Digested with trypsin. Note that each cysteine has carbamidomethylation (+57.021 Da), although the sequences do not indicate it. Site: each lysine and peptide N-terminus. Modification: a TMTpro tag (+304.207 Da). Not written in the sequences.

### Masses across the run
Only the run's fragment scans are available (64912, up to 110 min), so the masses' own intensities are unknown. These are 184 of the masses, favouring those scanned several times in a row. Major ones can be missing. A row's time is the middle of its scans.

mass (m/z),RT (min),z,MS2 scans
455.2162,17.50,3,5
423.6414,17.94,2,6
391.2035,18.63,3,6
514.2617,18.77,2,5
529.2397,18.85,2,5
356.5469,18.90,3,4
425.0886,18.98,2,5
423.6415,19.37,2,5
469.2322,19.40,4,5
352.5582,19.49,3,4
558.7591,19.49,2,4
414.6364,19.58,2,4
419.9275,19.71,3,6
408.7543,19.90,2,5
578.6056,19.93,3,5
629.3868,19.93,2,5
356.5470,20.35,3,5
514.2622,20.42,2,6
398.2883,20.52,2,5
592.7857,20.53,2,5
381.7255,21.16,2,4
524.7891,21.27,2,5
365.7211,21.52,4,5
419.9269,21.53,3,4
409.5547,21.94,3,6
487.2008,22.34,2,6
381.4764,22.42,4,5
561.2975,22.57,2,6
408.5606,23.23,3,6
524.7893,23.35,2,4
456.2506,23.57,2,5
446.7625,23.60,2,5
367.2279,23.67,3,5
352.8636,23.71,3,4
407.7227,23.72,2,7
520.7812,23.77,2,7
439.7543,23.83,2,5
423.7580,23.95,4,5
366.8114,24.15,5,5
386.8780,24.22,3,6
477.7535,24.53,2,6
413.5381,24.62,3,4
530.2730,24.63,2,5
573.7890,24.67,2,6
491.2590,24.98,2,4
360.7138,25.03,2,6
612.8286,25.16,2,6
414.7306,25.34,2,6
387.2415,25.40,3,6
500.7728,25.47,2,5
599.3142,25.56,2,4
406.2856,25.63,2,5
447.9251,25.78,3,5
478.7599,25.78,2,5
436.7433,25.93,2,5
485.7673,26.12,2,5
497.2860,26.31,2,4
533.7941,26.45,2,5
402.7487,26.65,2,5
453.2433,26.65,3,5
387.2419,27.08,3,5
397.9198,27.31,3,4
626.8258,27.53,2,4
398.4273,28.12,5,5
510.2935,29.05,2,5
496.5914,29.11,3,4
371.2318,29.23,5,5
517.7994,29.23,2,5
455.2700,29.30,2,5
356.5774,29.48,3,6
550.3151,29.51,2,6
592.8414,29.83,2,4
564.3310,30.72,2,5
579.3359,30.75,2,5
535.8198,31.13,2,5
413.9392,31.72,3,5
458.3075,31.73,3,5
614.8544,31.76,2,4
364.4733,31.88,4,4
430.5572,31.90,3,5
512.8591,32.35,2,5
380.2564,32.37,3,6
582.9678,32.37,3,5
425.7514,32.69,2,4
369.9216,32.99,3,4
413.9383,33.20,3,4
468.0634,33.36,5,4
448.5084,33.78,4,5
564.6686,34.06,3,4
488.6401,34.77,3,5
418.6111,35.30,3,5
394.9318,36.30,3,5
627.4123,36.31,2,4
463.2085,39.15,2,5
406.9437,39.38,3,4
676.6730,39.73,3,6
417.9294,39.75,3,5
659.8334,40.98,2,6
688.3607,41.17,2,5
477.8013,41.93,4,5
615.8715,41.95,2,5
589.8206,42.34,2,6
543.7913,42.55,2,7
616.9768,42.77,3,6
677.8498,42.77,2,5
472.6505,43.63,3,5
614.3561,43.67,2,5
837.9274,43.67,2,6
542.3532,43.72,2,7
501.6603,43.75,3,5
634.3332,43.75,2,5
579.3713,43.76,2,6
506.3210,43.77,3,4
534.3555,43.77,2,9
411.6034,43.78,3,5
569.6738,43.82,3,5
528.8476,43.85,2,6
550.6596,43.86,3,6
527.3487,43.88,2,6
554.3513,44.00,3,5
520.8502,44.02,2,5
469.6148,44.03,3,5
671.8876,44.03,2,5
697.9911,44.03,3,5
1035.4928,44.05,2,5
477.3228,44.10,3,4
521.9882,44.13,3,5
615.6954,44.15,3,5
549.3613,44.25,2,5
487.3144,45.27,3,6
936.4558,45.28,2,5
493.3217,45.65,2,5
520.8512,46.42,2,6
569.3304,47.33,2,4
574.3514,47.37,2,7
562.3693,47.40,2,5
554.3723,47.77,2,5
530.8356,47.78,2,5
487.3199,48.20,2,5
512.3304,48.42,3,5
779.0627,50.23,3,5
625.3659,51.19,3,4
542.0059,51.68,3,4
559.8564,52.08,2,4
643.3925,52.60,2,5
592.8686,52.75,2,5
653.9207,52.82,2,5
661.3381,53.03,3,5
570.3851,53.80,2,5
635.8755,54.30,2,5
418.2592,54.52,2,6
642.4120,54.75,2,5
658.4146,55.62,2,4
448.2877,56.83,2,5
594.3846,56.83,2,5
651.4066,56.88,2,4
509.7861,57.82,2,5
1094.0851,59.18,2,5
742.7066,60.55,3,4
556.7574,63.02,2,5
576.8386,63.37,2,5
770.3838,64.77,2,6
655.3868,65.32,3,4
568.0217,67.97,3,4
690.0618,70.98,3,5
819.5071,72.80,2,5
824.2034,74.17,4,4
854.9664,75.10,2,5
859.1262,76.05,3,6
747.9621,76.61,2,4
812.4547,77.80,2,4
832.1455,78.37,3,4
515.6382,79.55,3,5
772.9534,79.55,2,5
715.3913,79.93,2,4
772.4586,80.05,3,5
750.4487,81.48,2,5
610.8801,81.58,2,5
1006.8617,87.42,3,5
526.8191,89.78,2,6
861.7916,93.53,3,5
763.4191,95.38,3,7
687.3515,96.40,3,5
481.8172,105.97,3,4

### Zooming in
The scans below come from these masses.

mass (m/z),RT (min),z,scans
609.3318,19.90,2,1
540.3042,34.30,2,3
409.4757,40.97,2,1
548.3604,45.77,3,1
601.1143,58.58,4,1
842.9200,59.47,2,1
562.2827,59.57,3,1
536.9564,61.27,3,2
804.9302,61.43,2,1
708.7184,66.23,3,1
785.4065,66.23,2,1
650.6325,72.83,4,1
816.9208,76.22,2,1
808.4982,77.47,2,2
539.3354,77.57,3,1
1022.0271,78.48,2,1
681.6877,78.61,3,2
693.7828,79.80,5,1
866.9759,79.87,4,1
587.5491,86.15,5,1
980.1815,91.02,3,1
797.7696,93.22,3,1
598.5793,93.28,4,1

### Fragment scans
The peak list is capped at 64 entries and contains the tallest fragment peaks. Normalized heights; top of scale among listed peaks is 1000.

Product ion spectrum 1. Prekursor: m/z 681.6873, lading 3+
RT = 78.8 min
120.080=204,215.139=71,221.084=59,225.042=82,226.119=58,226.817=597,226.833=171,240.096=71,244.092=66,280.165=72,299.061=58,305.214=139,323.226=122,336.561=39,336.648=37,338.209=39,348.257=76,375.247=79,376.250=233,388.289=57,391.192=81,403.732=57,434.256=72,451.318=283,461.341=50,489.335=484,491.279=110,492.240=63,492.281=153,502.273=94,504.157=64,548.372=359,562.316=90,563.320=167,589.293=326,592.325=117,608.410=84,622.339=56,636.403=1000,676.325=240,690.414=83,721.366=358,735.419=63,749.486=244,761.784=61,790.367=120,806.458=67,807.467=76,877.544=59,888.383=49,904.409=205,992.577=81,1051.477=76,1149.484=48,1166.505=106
Candidate: ALFLQDFNNSPTTDR, confident, 99%
Peak annotations: b3 = 636.403, b2 = 489.335, y5 = 589.293, b4 = 749.486, y6 = 676.325, b1 = 376.250, y8 = 904.409, Imm-F = 120.080, intact tag = 305.214, y7 = 790.367, y10 = 1166.505, a3 = 608.410, y3 = 391.192, b6 = 992.577, y9 = 1051.477, a1 = 348.257, int. QD = 244.092, y4 = 492.240, b5 = 877.544, a2 = 461.341, y10-NH3 = 1149.484

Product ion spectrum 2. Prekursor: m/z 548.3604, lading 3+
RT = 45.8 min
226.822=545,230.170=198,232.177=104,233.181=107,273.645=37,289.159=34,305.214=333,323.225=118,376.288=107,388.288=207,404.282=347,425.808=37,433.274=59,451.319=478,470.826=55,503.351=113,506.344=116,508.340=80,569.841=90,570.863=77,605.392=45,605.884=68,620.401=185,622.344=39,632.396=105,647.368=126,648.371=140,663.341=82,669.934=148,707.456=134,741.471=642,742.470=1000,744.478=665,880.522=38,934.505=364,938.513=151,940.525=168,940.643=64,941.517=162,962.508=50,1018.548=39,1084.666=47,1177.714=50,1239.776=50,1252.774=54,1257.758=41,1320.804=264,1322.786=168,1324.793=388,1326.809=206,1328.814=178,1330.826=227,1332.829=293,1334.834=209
Candidate: VVEAGKK, confident, 99%
Peak annotations: y1 = 451.319, b1 = 404.282, intact tag = 305.214, y6++ = 620.401, y4++ = 506.344, b2 = 503.351, a1 = 376.288, b3 = 632.396, y5++ = 570.863, y3 = 940.643, y3++ = 470.826

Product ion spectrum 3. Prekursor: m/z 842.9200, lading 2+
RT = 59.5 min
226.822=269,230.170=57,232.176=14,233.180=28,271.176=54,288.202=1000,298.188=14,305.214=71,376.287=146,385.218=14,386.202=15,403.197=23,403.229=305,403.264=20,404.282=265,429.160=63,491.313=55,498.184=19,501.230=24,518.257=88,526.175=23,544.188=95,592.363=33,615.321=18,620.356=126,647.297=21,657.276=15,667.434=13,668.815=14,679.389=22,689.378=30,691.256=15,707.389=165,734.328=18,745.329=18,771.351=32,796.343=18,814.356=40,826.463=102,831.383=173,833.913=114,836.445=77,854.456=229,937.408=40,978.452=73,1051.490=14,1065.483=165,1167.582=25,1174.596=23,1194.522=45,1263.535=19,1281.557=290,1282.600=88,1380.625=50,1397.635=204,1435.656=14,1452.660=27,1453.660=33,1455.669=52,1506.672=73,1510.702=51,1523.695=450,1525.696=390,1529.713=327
Candidate: VSESFPSEDDLR, confident, 99%
Peak annotations: y2 = 288.202, y3 = 403.229, y11 = 1281.557, b1 = 404.282, b5 = 854.456, b10 = 1397.635, y7 = 831.383, y9 = 1065.483, b4 = 707.389, a1 = 376.287, b3 = 620.356, precursor-H2O++ = 833.913, a5 = 826.463, int. PSEDD = 544.188, y4 = 518.257, b9 = 1282.600, b5-H2O = 836.445, y8 = 978.452, intact tag = 305.214, int. PSED = 429.160, b2 = 491.313, y2-NH3 = 271.176, y10 = 1194.522, y7-NH3 = 814.356, a3 = 592.363, b4-H2O = 689.378, b8 = 1167.582, y4-NH3 = 501.230, a4 = 679.389, y5 = 647.297, y11-H2O = 1263.535, y6 = 734.328, int. PSEDDL = 657.276, y3-NH3 = 386.202, y3-H2O = 385.218

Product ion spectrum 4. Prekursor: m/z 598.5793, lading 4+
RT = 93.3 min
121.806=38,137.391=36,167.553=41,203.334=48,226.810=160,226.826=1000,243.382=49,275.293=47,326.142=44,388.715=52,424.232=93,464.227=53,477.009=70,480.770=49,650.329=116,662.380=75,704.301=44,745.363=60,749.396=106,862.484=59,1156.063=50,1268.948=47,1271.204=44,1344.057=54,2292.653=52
Candidate: ASAQNALAAIDQAIVSVSAMR, fairly confident, 90%
Peak annotations: y6 = 650.329, y7 = 749.396, b4 = 662.380, y8 = 862.484, y4 = 464.227

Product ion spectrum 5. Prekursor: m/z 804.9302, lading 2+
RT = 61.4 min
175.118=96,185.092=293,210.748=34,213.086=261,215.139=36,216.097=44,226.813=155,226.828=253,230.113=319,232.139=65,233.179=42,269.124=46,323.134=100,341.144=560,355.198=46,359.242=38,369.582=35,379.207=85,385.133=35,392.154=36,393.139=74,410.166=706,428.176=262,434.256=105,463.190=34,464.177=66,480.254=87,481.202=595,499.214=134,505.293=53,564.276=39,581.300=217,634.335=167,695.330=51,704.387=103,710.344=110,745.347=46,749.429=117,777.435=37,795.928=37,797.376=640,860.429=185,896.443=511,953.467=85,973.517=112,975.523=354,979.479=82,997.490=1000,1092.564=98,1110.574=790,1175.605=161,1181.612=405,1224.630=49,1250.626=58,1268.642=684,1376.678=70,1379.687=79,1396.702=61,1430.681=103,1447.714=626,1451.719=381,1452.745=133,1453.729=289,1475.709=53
Candidate: EAEPEIYNAIR, fairly confident, 90%
Peak annotations: y8 = 975.523, b5 = 860.429, b3 = 634.335, y10 = 1175.605, y6 = 749.429, b6 = 973.517, b1 = 434.256, y1 = 175.118, b8 = 1250.626, b2 = 505.293, y3 = 359.242, precursor-H2O++ = 795.928

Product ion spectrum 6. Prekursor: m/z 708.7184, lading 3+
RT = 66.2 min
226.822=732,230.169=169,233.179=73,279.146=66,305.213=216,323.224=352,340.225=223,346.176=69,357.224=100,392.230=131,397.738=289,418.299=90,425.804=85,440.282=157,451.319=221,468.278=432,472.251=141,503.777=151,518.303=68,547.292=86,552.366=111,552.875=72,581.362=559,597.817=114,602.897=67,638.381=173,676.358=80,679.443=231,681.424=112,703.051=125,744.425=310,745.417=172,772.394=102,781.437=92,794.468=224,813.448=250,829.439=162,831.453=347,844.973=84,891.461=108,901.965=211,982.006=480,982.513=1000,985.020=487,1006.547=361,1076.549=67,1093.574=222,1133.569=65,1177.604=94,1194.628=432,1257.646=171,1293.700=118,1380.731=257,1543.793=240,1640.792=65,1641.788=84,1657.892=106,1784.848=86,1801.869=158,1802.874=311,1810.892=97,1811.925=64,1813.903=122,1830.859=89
Candidate: not identified

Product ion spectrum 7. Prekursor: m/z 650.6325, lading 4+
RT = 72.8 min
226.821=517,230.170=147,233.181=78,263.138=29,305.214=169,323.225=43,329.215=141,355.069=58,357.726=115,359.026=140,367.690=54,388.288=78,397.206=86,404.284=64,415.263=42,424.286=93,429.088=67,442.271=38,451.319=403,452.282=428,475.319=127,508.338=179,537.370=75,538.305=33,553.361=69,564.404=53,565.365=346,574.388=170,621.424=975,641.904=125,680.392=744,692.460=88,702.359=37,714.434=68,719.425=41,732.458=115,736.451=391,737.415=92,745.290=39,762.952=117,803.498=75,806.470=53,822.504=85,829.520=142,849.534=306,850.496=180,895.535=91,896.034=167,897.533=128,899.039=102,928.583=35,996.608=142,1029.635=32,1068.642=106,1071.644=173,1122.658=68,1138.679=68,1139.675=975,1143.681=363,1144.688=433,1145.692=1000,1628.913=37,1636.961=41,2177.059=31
Candidate: VAVTGAGQSPALDVTVHAIGK, confident, 99%
Peak annotations: y3 = 621.424, y1 = 451.319, y2 = 508.338, b3 = 574.388, intact tag = 305.214, y5 = 829.520, b2 = 475.319, y12++ = 762.952, b5 = 732.458, y4 = 692.460, int. PALD = 397.206, b6 = 803.498, y11++ = 714.434, b1 = 404.284, y13++ = 806.470, y5++ = 415.263, y6 = 928.583, y7 = 1029.635

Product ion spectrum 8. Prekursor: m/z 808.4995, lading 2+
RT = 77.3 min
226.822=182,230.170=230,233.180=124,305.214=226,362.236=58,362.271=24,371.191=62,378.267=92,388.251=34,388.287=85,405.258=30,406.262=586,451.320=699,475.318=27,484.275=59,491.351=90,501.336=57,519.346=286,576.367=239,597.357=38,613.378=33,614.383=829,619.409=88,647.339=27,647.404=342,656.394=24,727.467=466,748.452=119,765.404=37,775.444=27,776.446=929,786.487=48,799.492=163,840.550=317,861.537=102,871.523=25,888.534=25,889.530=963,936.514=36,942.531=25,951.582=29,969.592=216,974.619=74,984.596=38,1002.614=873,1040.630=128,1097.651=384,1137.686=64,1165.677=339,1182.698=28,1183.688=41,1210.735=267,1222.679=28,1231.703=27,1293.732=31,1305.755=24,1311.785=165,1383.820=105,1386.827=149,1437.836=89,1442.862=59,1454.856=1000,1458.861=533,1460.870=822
Candidate: TLGAELLYK, confident, 99%
Peak annotations: b6 = 889.530, b5 = 776.446, b7 = 1002.614, y2 = 614.383, y1 = 451.320, b1 = 406.262, y3 = 727.467, y7 = 1097.651, b4 = 647.404, b8 = 1165.677, y4 = 840.550, b2 = 519.346, y8 = 1210.735, b3 = 576.367, intact tag = 305.214, y5 = 969.592, precursor-H2O++ = 799.492, y6 = 1040.630, a5 = 748.452, a6 = 861.537, a1 = 378.267, a2 = 491.351, a4 = 619.409, a7 = 974.619, a8 = 1137.686, int. LGAE = 371.191, b2-H2O = 501.336, b7-H2O = 984.596, y2-NH3 = 597.357, y5-H2O = 951.582, b6-H2O = 871.523

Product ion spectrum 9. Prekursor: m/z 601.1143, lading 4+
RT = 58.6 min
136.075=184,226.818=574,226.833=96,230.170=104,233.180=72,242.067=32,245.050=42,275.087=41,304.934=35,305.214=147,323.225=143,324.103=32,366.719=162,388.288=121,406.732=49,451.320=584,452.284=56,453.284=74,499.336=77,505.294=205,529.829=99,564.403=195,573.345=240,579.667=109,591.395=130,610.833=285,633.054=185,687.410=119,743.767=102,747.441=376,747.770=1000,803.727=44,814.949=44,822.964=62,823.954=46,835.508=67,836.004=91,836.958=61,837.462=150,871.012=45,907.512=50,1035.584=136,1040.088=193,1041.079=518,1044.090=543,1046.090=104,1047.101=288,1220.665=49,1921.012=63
Candidate: AEARPIYDIANKK, fairly confident, 90%
Peak annotations: y1 = 451.320, b8++ = 610.833, b2 = 505.294, y11+++ = 633.054, Imm-Y = 136.075, b4++ = 366.719, intact tag = 305.214, y5++ = 591.395, y9++ isotope = 836.004, y3++ = 499.336, y9++ = 835.508, b5-NH3++ = 406.732, b8 = 1220.665

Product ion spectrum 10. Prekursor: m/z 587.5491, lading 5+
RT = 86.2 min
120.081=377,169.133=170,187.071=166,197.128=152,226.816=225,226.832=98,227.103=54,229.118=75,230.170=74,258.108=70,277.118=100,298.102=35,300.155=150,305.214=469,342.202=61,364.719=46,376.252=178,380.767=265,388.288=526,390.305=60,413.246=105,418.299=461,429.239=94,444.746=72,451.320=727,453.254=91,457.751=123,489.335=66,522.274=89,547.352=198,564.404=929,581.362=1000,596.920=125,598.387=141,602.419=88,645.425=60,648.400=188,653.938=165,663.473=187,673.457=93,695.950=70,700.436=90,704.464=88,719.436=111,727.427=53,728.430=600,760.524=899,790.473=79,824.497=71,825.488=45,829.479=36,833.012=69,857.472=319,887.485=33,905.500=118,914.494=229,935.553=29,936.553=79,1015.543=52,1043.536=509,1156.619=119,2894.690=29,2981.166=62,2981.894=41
Candidate: LYFEGELIDAATNKPVIK, confident, 99%
Peak annotations: b2 = 581.362, y2 = 564.404, y4 = 760.524, y1 = 451.320, b3 = 728.430, b6 = 1043.536, intact tag = 305.214, b1 = 418.299, Imm-F = 120.081, b4 = 857.472, y4++ = 380.767, b5 = 914.494, int. NK = 547.352, int. TNK = 648.400, y3 = 663.473, int. PV-CO = 169.133, int. EG = 187.071, y6++ = 653.938, int. PV = 197.128, int. GEL = 300.155, y5++ = 596.920, b7 = 1156.619, int. ATNK = 719.436, int. FE = 277.118, a3 = 700.436, y7++ = 704.464, int. ID = 229.118, y10-NH3++ = 824.497, int. DAA = 258.108, y7-NH3++ = 695.950, y10++ = 833.012, int. LID = 342.202, y6-NH3++ = 645.425, a1 = 390.305, a6 = 1015.543, a4 = 829.479

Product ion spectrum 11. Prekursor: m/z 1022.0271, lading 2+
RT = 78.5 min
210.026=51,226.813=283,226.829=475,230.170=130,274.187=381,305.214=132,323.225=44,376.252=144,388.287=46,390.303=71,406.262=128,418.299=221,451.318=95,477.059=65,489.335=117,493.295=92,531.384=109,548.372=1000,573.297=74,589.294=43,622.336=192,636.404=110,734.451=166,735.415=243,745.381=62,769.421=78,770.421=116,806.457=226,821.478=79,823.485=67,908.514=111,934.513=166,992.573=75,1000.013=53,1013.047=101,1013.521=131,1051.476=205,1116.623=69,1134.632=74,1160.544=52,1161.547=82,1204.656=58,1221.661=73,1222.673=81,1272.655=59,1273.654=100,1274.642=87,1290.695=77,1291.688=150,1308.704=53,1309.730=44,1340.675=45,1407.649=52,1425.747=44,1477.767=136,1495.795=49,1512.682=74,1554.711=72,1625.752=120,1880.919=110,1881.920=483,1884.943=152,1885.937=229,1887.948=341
The same neutral mass as scan 1, at another charge and at about the same time. The peaks in common include scan 1's b1, b2, b3, b6, y5 and y9.
Candidate: ALFLQDFNNSPTTDR, fairly confident, 90%
Peak annotations: y9 = 1051.476, b1 = 376.252, intact tag = 305.214, precursor-NH3++ = 1013.521, b2 = 489.335, b3 = 636.404, b6 = 992.573, y13 = 1554.711, y12 = 1407.649, y5 = 589.294
Probable co-eluting peptide: TSELAQSLSSWPK (2+, m/z 1021.57): y1 = 451.318, b2 = 493.295, y2 = 548.372, b3 = 622.336, y3 = 734.451, b4 = 735.415, b5 = 806.457, y4 = 821.478, y5 = 908.514, b6 = 934.513, b8 = 1134.632, b9 = 1221.661, b10 = 1308.704

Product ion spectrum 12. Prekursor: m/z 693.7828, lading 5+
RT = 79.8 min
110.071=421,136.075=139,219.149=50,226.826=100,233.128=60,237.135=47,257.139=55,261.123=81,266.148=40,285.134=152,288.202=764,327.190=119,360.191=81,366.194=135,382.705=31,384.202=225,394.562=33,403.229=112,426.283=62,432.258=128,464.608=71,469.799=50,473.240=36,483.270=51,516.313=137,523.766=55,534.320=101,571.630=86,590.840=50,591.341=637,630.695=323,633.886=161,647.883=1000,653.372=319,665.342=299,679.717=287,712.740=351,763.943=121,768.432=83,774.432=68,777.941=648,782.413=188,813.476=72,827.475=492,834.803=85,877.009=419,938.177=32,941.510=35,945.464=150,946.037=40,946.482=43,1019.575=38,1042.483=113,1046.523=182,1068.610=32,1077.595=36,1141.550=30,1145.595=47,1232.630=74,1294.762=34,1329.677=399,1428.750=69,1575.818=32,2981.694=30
Candidate: NKSENLPYVVHFVPSVTYEHIDLR, confident, 99%
Peak annotations: b6++ = 647.883, y2 = 288.202, b8++ = 777.941, b5++ = 591.341, b9++ = 827.475, Imm-H = 110.071, b10++ = 877.009, y11 = 1329.677, b13+++ = 712.740, b11+++ = 630.695, y5 = 653.372, y11++ = 665.342, b12+++ = 679.717, int. VHF = 384.202, y6 = 782.413, y8 = 1046.523, int. HF = 285.134, Imm-Y = 136.075, y4 = 516.313, y5++ = 327.190, y3 = 403.229, b4++ = 534.320, y14+++ = 571.630, int. PY = 261.123, int. PYV = 360.191, y10 = 1232.630, y12 = 1428.750, b2++ = 426.283, int. PY-CO = 233.128, y8++ = 523.766, int. HF-CO = 257.139, int. VVHF = 483.270, b3++ = 469.799, int. VH = 237.135, y9 = 1145.595, y7++ = 473.240, b6 = 1294.762, b13++ = 1068.610, b19+++ = 938.177, y13 = 1575.818, y6-H2O++ = 382.705

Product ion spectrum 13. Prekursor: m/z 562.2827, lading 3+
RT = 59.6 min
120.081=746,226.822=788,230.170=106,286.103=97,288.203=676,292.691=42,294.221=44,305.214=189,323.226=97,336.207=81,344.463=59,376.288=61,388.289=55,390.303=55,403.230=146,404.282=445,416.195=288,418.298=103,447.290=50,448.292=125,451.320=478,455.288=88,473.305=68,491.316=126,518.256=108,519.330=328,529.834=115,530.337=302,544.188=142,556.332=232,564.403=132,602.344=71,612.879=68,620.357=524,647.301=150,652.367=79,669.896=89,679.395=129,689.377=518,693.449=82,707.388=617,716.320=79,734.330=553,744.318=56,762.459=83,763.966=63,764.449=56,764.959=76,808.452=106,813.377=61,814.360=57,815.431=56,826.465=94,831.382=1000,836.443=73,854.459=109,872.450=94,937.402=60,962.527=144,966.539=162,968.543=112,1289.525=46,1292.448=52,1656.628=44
The same neutral mass as scan 3, at another charge and at about the same time. Shared peaks include scan 3's b4, b5, y2, y3, y4, y5, y6 and y7.
Candidate: VSESFPSEDDLR, confident, 99%
Peak annotations: y7 = 831.382, Imm-F = 120.081, y2 = 288.203, b4 = 707.388, y6 = 734.330, b3 = 620.357, b4-H2O = 689.377, b1 = 404.282, y7++ = 416.195, intact tag = 305.214, y5 = 647.301, y3 = 403.230, int. PSEDD = 544.188, a4 = 679.395, b2 = 491.316, b5 = 854.459, y4 = 518.256, a5 = 826.465, y6-H2O = 716.320, b5-H2O = 836.443, b3-H2O = 602.344, b2-H2O = 473.305, a1 = 376.288, y7-H2O = 813.377, y7-NH3 = 814.360

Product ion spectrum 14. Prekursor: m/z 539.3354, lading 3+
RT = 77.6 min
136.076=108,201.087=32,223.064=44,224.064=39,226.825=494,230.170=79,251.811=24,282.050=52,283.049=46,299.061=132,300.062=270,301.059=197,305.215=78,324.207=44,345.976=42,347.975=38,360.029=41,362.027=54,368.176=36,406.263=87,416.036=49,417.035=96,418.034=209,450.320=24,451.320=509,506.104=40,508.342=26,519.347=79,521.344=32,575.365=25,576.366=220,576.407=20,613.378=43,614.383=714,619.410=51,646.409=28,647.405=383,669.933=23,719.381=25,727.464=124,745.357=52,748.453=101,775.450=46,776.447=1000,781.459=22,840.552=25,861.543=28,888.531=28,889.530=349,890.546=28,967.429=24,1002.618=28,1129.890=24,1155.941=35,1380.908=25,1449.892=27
The same neutral mass as scan 8, at another charge and at about the same time. Shared peaks include that scan's b4, b5, b6, b7, y1, y2, y3 and y4.
Candidate: TLGAELLYK, confident, 99%
Peak annotations: b5 = 776.447, y2 = 614.383, y1 = 451.320, b4 = 647.405, b6 = 889.530, b3 = 576.366, y3 = 727.464, Imm-Y = 136.076, a5 = 748.453, b1 = 406.263, b2 = 519.347, intact tag = 305.215, a4 = 619.410, int. AE = 201.087, b7 = 1002.618, y4 = 840.552

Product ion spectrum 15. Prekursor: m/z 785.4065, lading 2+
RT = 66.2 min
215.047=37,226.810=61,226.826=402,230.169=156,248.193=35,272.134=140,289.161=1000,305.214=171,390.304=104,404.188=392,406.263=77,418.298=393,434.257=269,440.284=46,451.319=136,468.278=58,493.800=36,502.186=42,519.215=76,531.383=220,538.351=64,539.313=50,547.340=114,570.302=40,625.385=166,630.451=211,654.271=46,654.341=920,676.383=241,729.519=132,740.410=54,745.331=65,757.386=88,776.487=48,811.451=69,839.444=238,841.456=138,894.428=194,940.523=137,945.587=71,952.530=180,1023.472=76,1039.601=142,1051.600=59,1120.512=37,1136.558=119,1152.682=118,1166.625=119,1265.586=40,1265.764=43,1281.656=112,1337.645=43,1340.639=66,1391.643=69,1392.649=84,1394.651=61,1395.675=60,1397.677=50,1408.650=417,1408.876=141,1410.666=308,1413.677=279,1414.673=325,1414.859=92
Candidate: EIEYLVDDNR, confident, 99%
Peak annotations: y2 = 289.161, y3 = 404.188, b1 = 434.257, b3 = 676.383, b4 = 839.444, y7 = 894.428, b5 = 952.530, intact tag = 305.214, y2-NH3 = 272.134, b7 = 1166.625, y9 = 1136.558, b2 = 547.340, b8 = 1281.656, a1 = 406.263, y4 = 519.215, y8 = 1023.472, a4 = 811.451, b6 = 1051.600, y4-NH3 = 502.186
Probable co-eluting peptide: IIVVTDSSK (2+, m/z 785.49): y1 = 451.319, b2 = 531.383, y2 = 538.351, y3 = 625.385, b3 = 630.451, b4 = 729.519, y4 = 740.410, y5 = 841.456, y6 = 940.523, b6 = 945.587, y7 = 1039.601, y8 = 1152.682

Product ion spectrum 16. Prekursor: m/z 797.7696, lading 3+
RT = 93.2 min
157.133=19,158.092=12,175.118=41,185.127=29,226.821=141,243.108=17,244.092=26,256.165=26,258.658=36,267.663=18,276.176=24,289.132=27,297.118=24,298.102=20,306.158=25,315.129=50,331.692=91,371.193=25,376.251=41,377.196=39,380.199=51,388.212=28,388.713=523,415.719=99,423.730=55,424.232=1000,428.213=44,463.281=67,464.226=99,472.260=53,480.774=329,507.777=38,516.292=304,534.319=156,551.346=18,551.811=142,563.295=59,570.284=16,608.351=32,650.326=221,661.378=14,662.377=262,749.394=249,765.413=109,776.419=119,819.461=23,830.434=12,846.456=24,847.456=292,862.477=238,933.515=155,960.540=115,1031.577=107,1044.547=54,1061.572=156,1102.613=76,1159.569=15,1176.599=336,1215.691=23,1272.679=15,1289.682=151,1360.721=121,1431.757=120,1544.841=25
The same neutral mass as scan 4, in a different charge state and at about the same time. Recurring here: that scan's b4, y4, y6, y7 and y8.
Candidate: ASAQNALAAIDQAIVSVSAMR, confident, 99%
Peak annotations: y11 = 1176.599, b6 = 847.456, b4 = 662.377, y7 = 749.394, y8 = 862.477, y6 = 650.326, y10 = 1061.572, b3 = 534.319, y9 = 933.515, y12 = 1289.682, y13 = 1360.721, y14 = 1431.757, b5 = 776.419, b7 = 960.540, b8 = 1031.577, y4 = 464.226, b9 = 1102.613, b2 = 463.281, y5 = 563.295, y10-NH3 = 1044.547, int. DQA = 315.129, int. AIDQ = 428.213, y1 = 175.118, b1 = 376.251, y3 = 377.196, int. AL = 185.127, y2-NH3 = 289.132, int. DQ = 244.092, int. ALA = 256.165, int. AAID = 371.193, y2 = 306.158, y15 = 1544.841, b10 = 1215.691, a6 = 819.461, int. AL-CO = 157.133, int. QN = 243.108, y11-NH3 = 1159.569, y1-NH3 = 158.092, b6-NH3 = 830.434

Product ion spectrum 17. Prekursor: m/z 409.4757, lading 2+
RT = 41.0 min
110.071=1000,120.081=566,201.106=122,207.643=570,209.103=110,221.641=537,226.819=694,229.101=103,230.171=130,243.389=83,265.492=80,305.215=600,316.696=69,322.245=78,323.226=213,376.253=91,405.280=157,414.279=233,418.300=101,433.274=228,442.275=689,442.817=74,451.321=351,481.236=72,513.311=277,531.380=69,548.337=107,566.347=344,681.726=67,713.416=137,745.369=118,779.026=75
Candidate: not identified

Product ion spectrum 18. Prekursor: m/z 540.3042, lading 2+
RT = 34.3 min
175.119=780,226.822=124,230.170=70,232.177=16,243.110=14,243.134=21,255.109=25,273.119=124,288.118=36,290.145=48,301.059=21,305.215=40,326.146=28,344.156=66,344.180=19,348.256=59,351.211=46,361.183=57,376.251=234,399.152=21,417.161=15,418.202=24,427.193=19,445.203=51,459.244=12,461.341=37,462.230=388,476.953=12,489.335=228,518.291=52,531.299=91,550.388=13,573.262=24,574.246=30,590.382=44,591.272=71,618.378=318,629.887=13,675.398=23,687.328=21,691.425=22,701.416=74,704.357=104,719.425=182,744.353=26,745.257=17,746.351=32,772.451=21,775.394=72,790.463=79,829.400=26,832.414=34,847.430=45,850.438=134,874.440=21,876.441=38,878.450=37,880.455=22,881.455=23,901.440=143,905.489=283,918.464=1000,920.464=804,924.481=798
Candidate: AIETADR, fairly confident, 95%
Peak annotations: y1 = 175.119, y4 = 462.230, b3 = 618.378, b6 = 905.489, b1 = 376.251, b2 = 489.335, b4 = 719.425, y2-NH3 = 273.119, y6 = 704.357, precursor-H2O++ = 531.299, b5 = 790.463, b4-H2O = 701.416, y5 = 591.272, y3-NH3 = 344.156, a1 = 348.256, y3 = 361.183, y4-NH3 = 445.203, y2 = 290.145, a3 = 590.382, intact tag = 305.215, a2 = 461.341, int. TAD = 288.118, y5-NH3 = 574.246, y5-H2O = 573.262, int. IE = 243.134, b5-H2O = 772.451, y6-NH3 = 687.328, int. IET = 344.180, int. ETAD = 417.161

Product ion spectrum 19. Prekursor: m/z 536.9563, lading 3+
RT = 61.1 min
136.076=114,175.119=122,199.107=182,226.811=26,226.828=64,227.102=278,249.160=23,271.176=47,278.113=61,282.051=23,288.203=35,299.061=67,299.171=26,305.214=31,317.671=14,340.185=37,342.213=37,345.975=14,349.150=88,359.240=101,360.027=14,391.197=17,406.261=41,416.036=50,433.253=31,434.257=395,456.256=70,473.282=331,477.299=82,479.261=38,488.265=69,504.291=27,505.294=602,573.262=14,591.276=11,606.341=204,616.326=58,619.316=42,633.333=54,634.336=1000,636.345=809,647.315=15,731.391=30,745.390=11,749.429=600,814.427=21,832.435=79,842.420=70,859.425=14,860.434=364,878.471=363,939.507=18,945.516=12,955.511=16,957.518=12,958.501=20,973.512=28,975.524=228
The same neutral mass as scan 5, in a different charge state and at about the same time. The peaks in common include scan 5's b2, b3, b5, b6, y1, y3, y6 and y8.
Candidate: EAEPEIYNAIR, confident, 99%
Peak annotations: b3 = 634.336, y5 = 636.345, b2 = 505.294, y6 = 749.429, b1 = 434.257, b5 = 860.434, y7 = 878.471, y4 = 473.282, int. EP = 227.102, y8 = 975.524, a3 = 606.341, int. EP-CO = 199.107, y1 = 175.119, Imm-Y = 136.076, y3 = 359.240, int. YNA = 349.150, a2 = 477.299, a5 = 832.435, y4-NH3 = 456.256, b5-H2O = 842.420, y8++ = 488.265, int. YN = 278.113, b3-H2O = 616.326, y2-NH3 = 271.176, y5-NH3 = 619.316, a1 = 406.261, y8-H2O++ = 479.261, y3-NH3 = 342.213, int. PEI = 340.185, y2 = 288.203, intact tag = 305.214, b4 = 731.391, b6 = 973.512, int. NAI = 299.171, y8-NH3 = 958.501, int. IYN = 391.197, b6-H2O = 955.511, a6 = 945.516, y8-H2O = 957.518

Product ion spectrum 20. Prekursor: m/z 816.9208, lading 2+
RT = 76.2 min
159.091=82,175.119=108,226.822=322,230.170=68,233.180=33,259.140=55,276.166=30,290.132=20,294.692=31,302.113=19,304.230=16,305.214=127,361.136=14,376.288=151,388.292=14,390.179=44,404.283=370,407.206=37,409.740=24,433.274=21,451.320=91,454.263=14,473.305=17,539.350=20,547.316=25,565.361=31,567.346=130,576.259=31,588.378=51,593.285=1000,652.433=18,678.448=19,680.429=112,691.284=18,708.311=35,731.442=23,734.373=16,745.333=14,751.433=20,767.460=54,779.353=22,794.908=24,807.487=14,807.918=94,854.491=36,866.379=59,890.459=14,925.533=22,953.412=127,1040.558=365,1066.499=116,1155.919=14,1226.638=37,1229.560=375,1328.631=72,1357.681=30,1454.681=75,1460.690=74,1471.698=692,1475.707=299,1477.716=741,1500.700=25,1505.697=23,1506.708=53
Candidate: VYLSSADWMTR, confident, 99%
Peak annotations: y4 = 593.285, y10 = 1229.560, b1 = 404.283, b7 = 1040.558, a1 = 376.288, b2 = 567.346, intact tag = 305.214, y8 = 953.412, y9 = 1066.499, b3 = 680.429, y1 = 175.119, precursor-H2O++ = 807.918, Imm-W = 159.091, y7 = 866.379, y2-NH3 = 259.140, b4 = 767.460, y6++ = 390.179, b8 = 1226.638, y3 = 407.206, b5 = 854.491, y5 = 708.311, y4-NH3 = 576.259, y2 = 276.166, b9 = 1357.681, y6 = 779.353, b6 = 925.533, a2 = 539.350, int. DW = 302.113, y5-NH3 = 691.284, a3 = 652.433, int. SSAD = 361.136

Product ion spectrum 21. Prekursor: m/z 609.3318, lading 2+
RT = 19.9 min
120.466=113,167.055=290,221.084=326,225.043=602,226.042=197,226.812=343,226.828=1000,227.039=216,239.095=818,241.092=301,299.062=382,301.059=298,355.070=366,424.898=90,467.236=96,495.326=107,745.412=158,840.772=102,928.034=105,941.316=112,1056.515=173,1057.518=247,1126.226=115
Candidate: no confident match

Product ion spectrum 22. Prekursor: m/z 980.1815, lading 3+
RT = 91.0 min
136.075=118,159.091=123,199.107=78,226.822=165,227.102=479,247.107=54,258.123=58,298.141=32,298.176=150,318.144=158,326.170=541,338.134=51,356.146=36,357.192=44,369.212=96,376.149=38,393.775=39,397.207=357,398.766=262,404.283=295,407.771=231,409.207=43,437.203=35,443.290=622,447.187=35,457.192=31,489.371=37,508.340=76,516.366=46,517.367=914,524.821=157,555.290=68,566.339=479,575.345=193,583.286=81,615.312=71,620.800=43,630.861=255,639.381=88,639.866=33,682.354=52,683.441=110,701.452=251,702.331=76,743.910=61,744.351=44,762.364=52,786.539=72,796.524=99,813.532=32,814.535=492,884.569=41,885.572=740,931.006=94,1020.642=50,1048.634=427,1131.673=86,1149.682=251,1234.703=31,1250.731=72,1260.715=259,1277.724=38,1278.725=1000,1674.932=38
Candidate: M[Oxidation]GVQFENNYILNQVETVMGK, tentative, 60% / EGGHSFRRILHFEDQTGLEIHR, doubtful, 10% / something else, doubtful, 30%
More than one peptide fits the precursor and some of the fragments.
Peak annotations for the leading candidate: Imm-Y = 136.075, y3 = 639.381, y2 = 508.340

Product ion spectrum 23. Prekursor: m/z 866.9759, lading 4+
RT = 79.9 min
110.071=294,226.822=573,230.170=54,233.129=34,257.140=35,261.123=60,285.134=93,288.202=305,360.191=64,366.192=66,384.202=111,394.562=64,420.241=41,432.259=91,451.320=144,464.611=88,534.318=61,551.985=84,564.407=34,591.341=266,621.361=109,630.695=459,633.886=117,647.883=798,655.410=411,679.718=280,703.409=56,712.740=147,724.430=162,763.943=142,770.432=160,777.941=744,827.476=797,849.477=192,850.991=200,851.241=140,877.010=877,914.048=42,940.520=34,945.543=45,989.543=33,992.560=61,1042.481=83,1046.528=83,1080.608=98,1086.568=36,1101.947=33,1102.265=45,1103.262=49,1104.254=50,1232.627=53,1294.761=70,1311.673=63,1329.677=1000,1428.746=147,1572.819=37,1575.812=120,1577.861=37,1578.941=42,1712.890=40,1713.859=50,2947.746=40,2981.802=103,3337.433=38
Same neutral mass as scan 12, in a different charge state and at about the same time. The peaks in common include scan 12's b12+++, b13+++, y2, y8, y10, y11, y12 and y13.
Candidate: NKSENLPYVVHFVPSVTYEHIDLR, confident, 99%
Peak annotations: y11 = 1329.677, b10++ = 877.010, b6++ = 647.883, b9++ = 827.476, b8++ = 777.941, b11+++ = 630.695, y2 = 288.202, Imm-H = 110.071, b12+++ = 679.718, b5++ = 591.341, b13+++ = 712.740, y12 = 1428.746, y13 = 1575.812, int. VHF = 384.202, int. HF = 285.134, y8 = 1046.528, b6 = 1294.761, int. PYV = 360.191, y11-H2O = 1311.673, b4++ = 534.318, int. PY = 261.123, y10 = 1232.627, b11++ = 945.543, int. HF-CO = 257.140, int. PY-CO = 233.129

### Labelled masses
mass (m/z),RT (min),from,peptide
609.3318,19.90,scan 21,unlabelled
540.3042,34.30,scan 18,AIETADR
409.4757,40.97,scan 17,unlabelled
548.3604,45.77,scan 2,VVEAGKK
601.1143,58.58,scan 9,AEARPIYDIANKK
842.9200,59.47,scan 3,VSESFPSEDDLR
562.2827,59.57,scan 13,VSESFPSEDDLR
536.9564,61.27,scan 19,EAEPEIYNAIR
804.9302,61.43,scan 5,EAEPEIYNAIR
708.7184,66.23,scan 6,unlabelled
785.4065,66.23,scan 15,EIEYLVDDNR
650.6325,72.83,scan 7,VAVTGAGQSPALDVTVHAIGK
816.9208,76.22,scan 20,VYLSSADWMTR
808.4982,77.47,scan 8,TLGAELLYK
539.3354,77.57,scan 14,TLGAELLYK
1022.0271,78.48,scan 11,ALFLQDFNNSPTTDR
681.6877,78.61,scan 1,ALFLQDFNNSPTTDR
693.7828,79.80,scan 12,NKSENLPYVVHFVPSVTYEHIDLR
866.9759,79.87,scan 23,NKSENLPYVVHFVPSVTYEHIDLR
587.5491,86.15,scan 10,LYFEGELIDAATNKPVIK
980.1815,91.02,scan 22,M[Oxidation]GVQFENNYILNQVETVMGK (uncertain)
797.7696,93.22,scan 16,ASAQNALAAIDQAIVSVSAMR
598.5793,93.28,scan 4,ASAQNALAAIDQAIVSVSAMR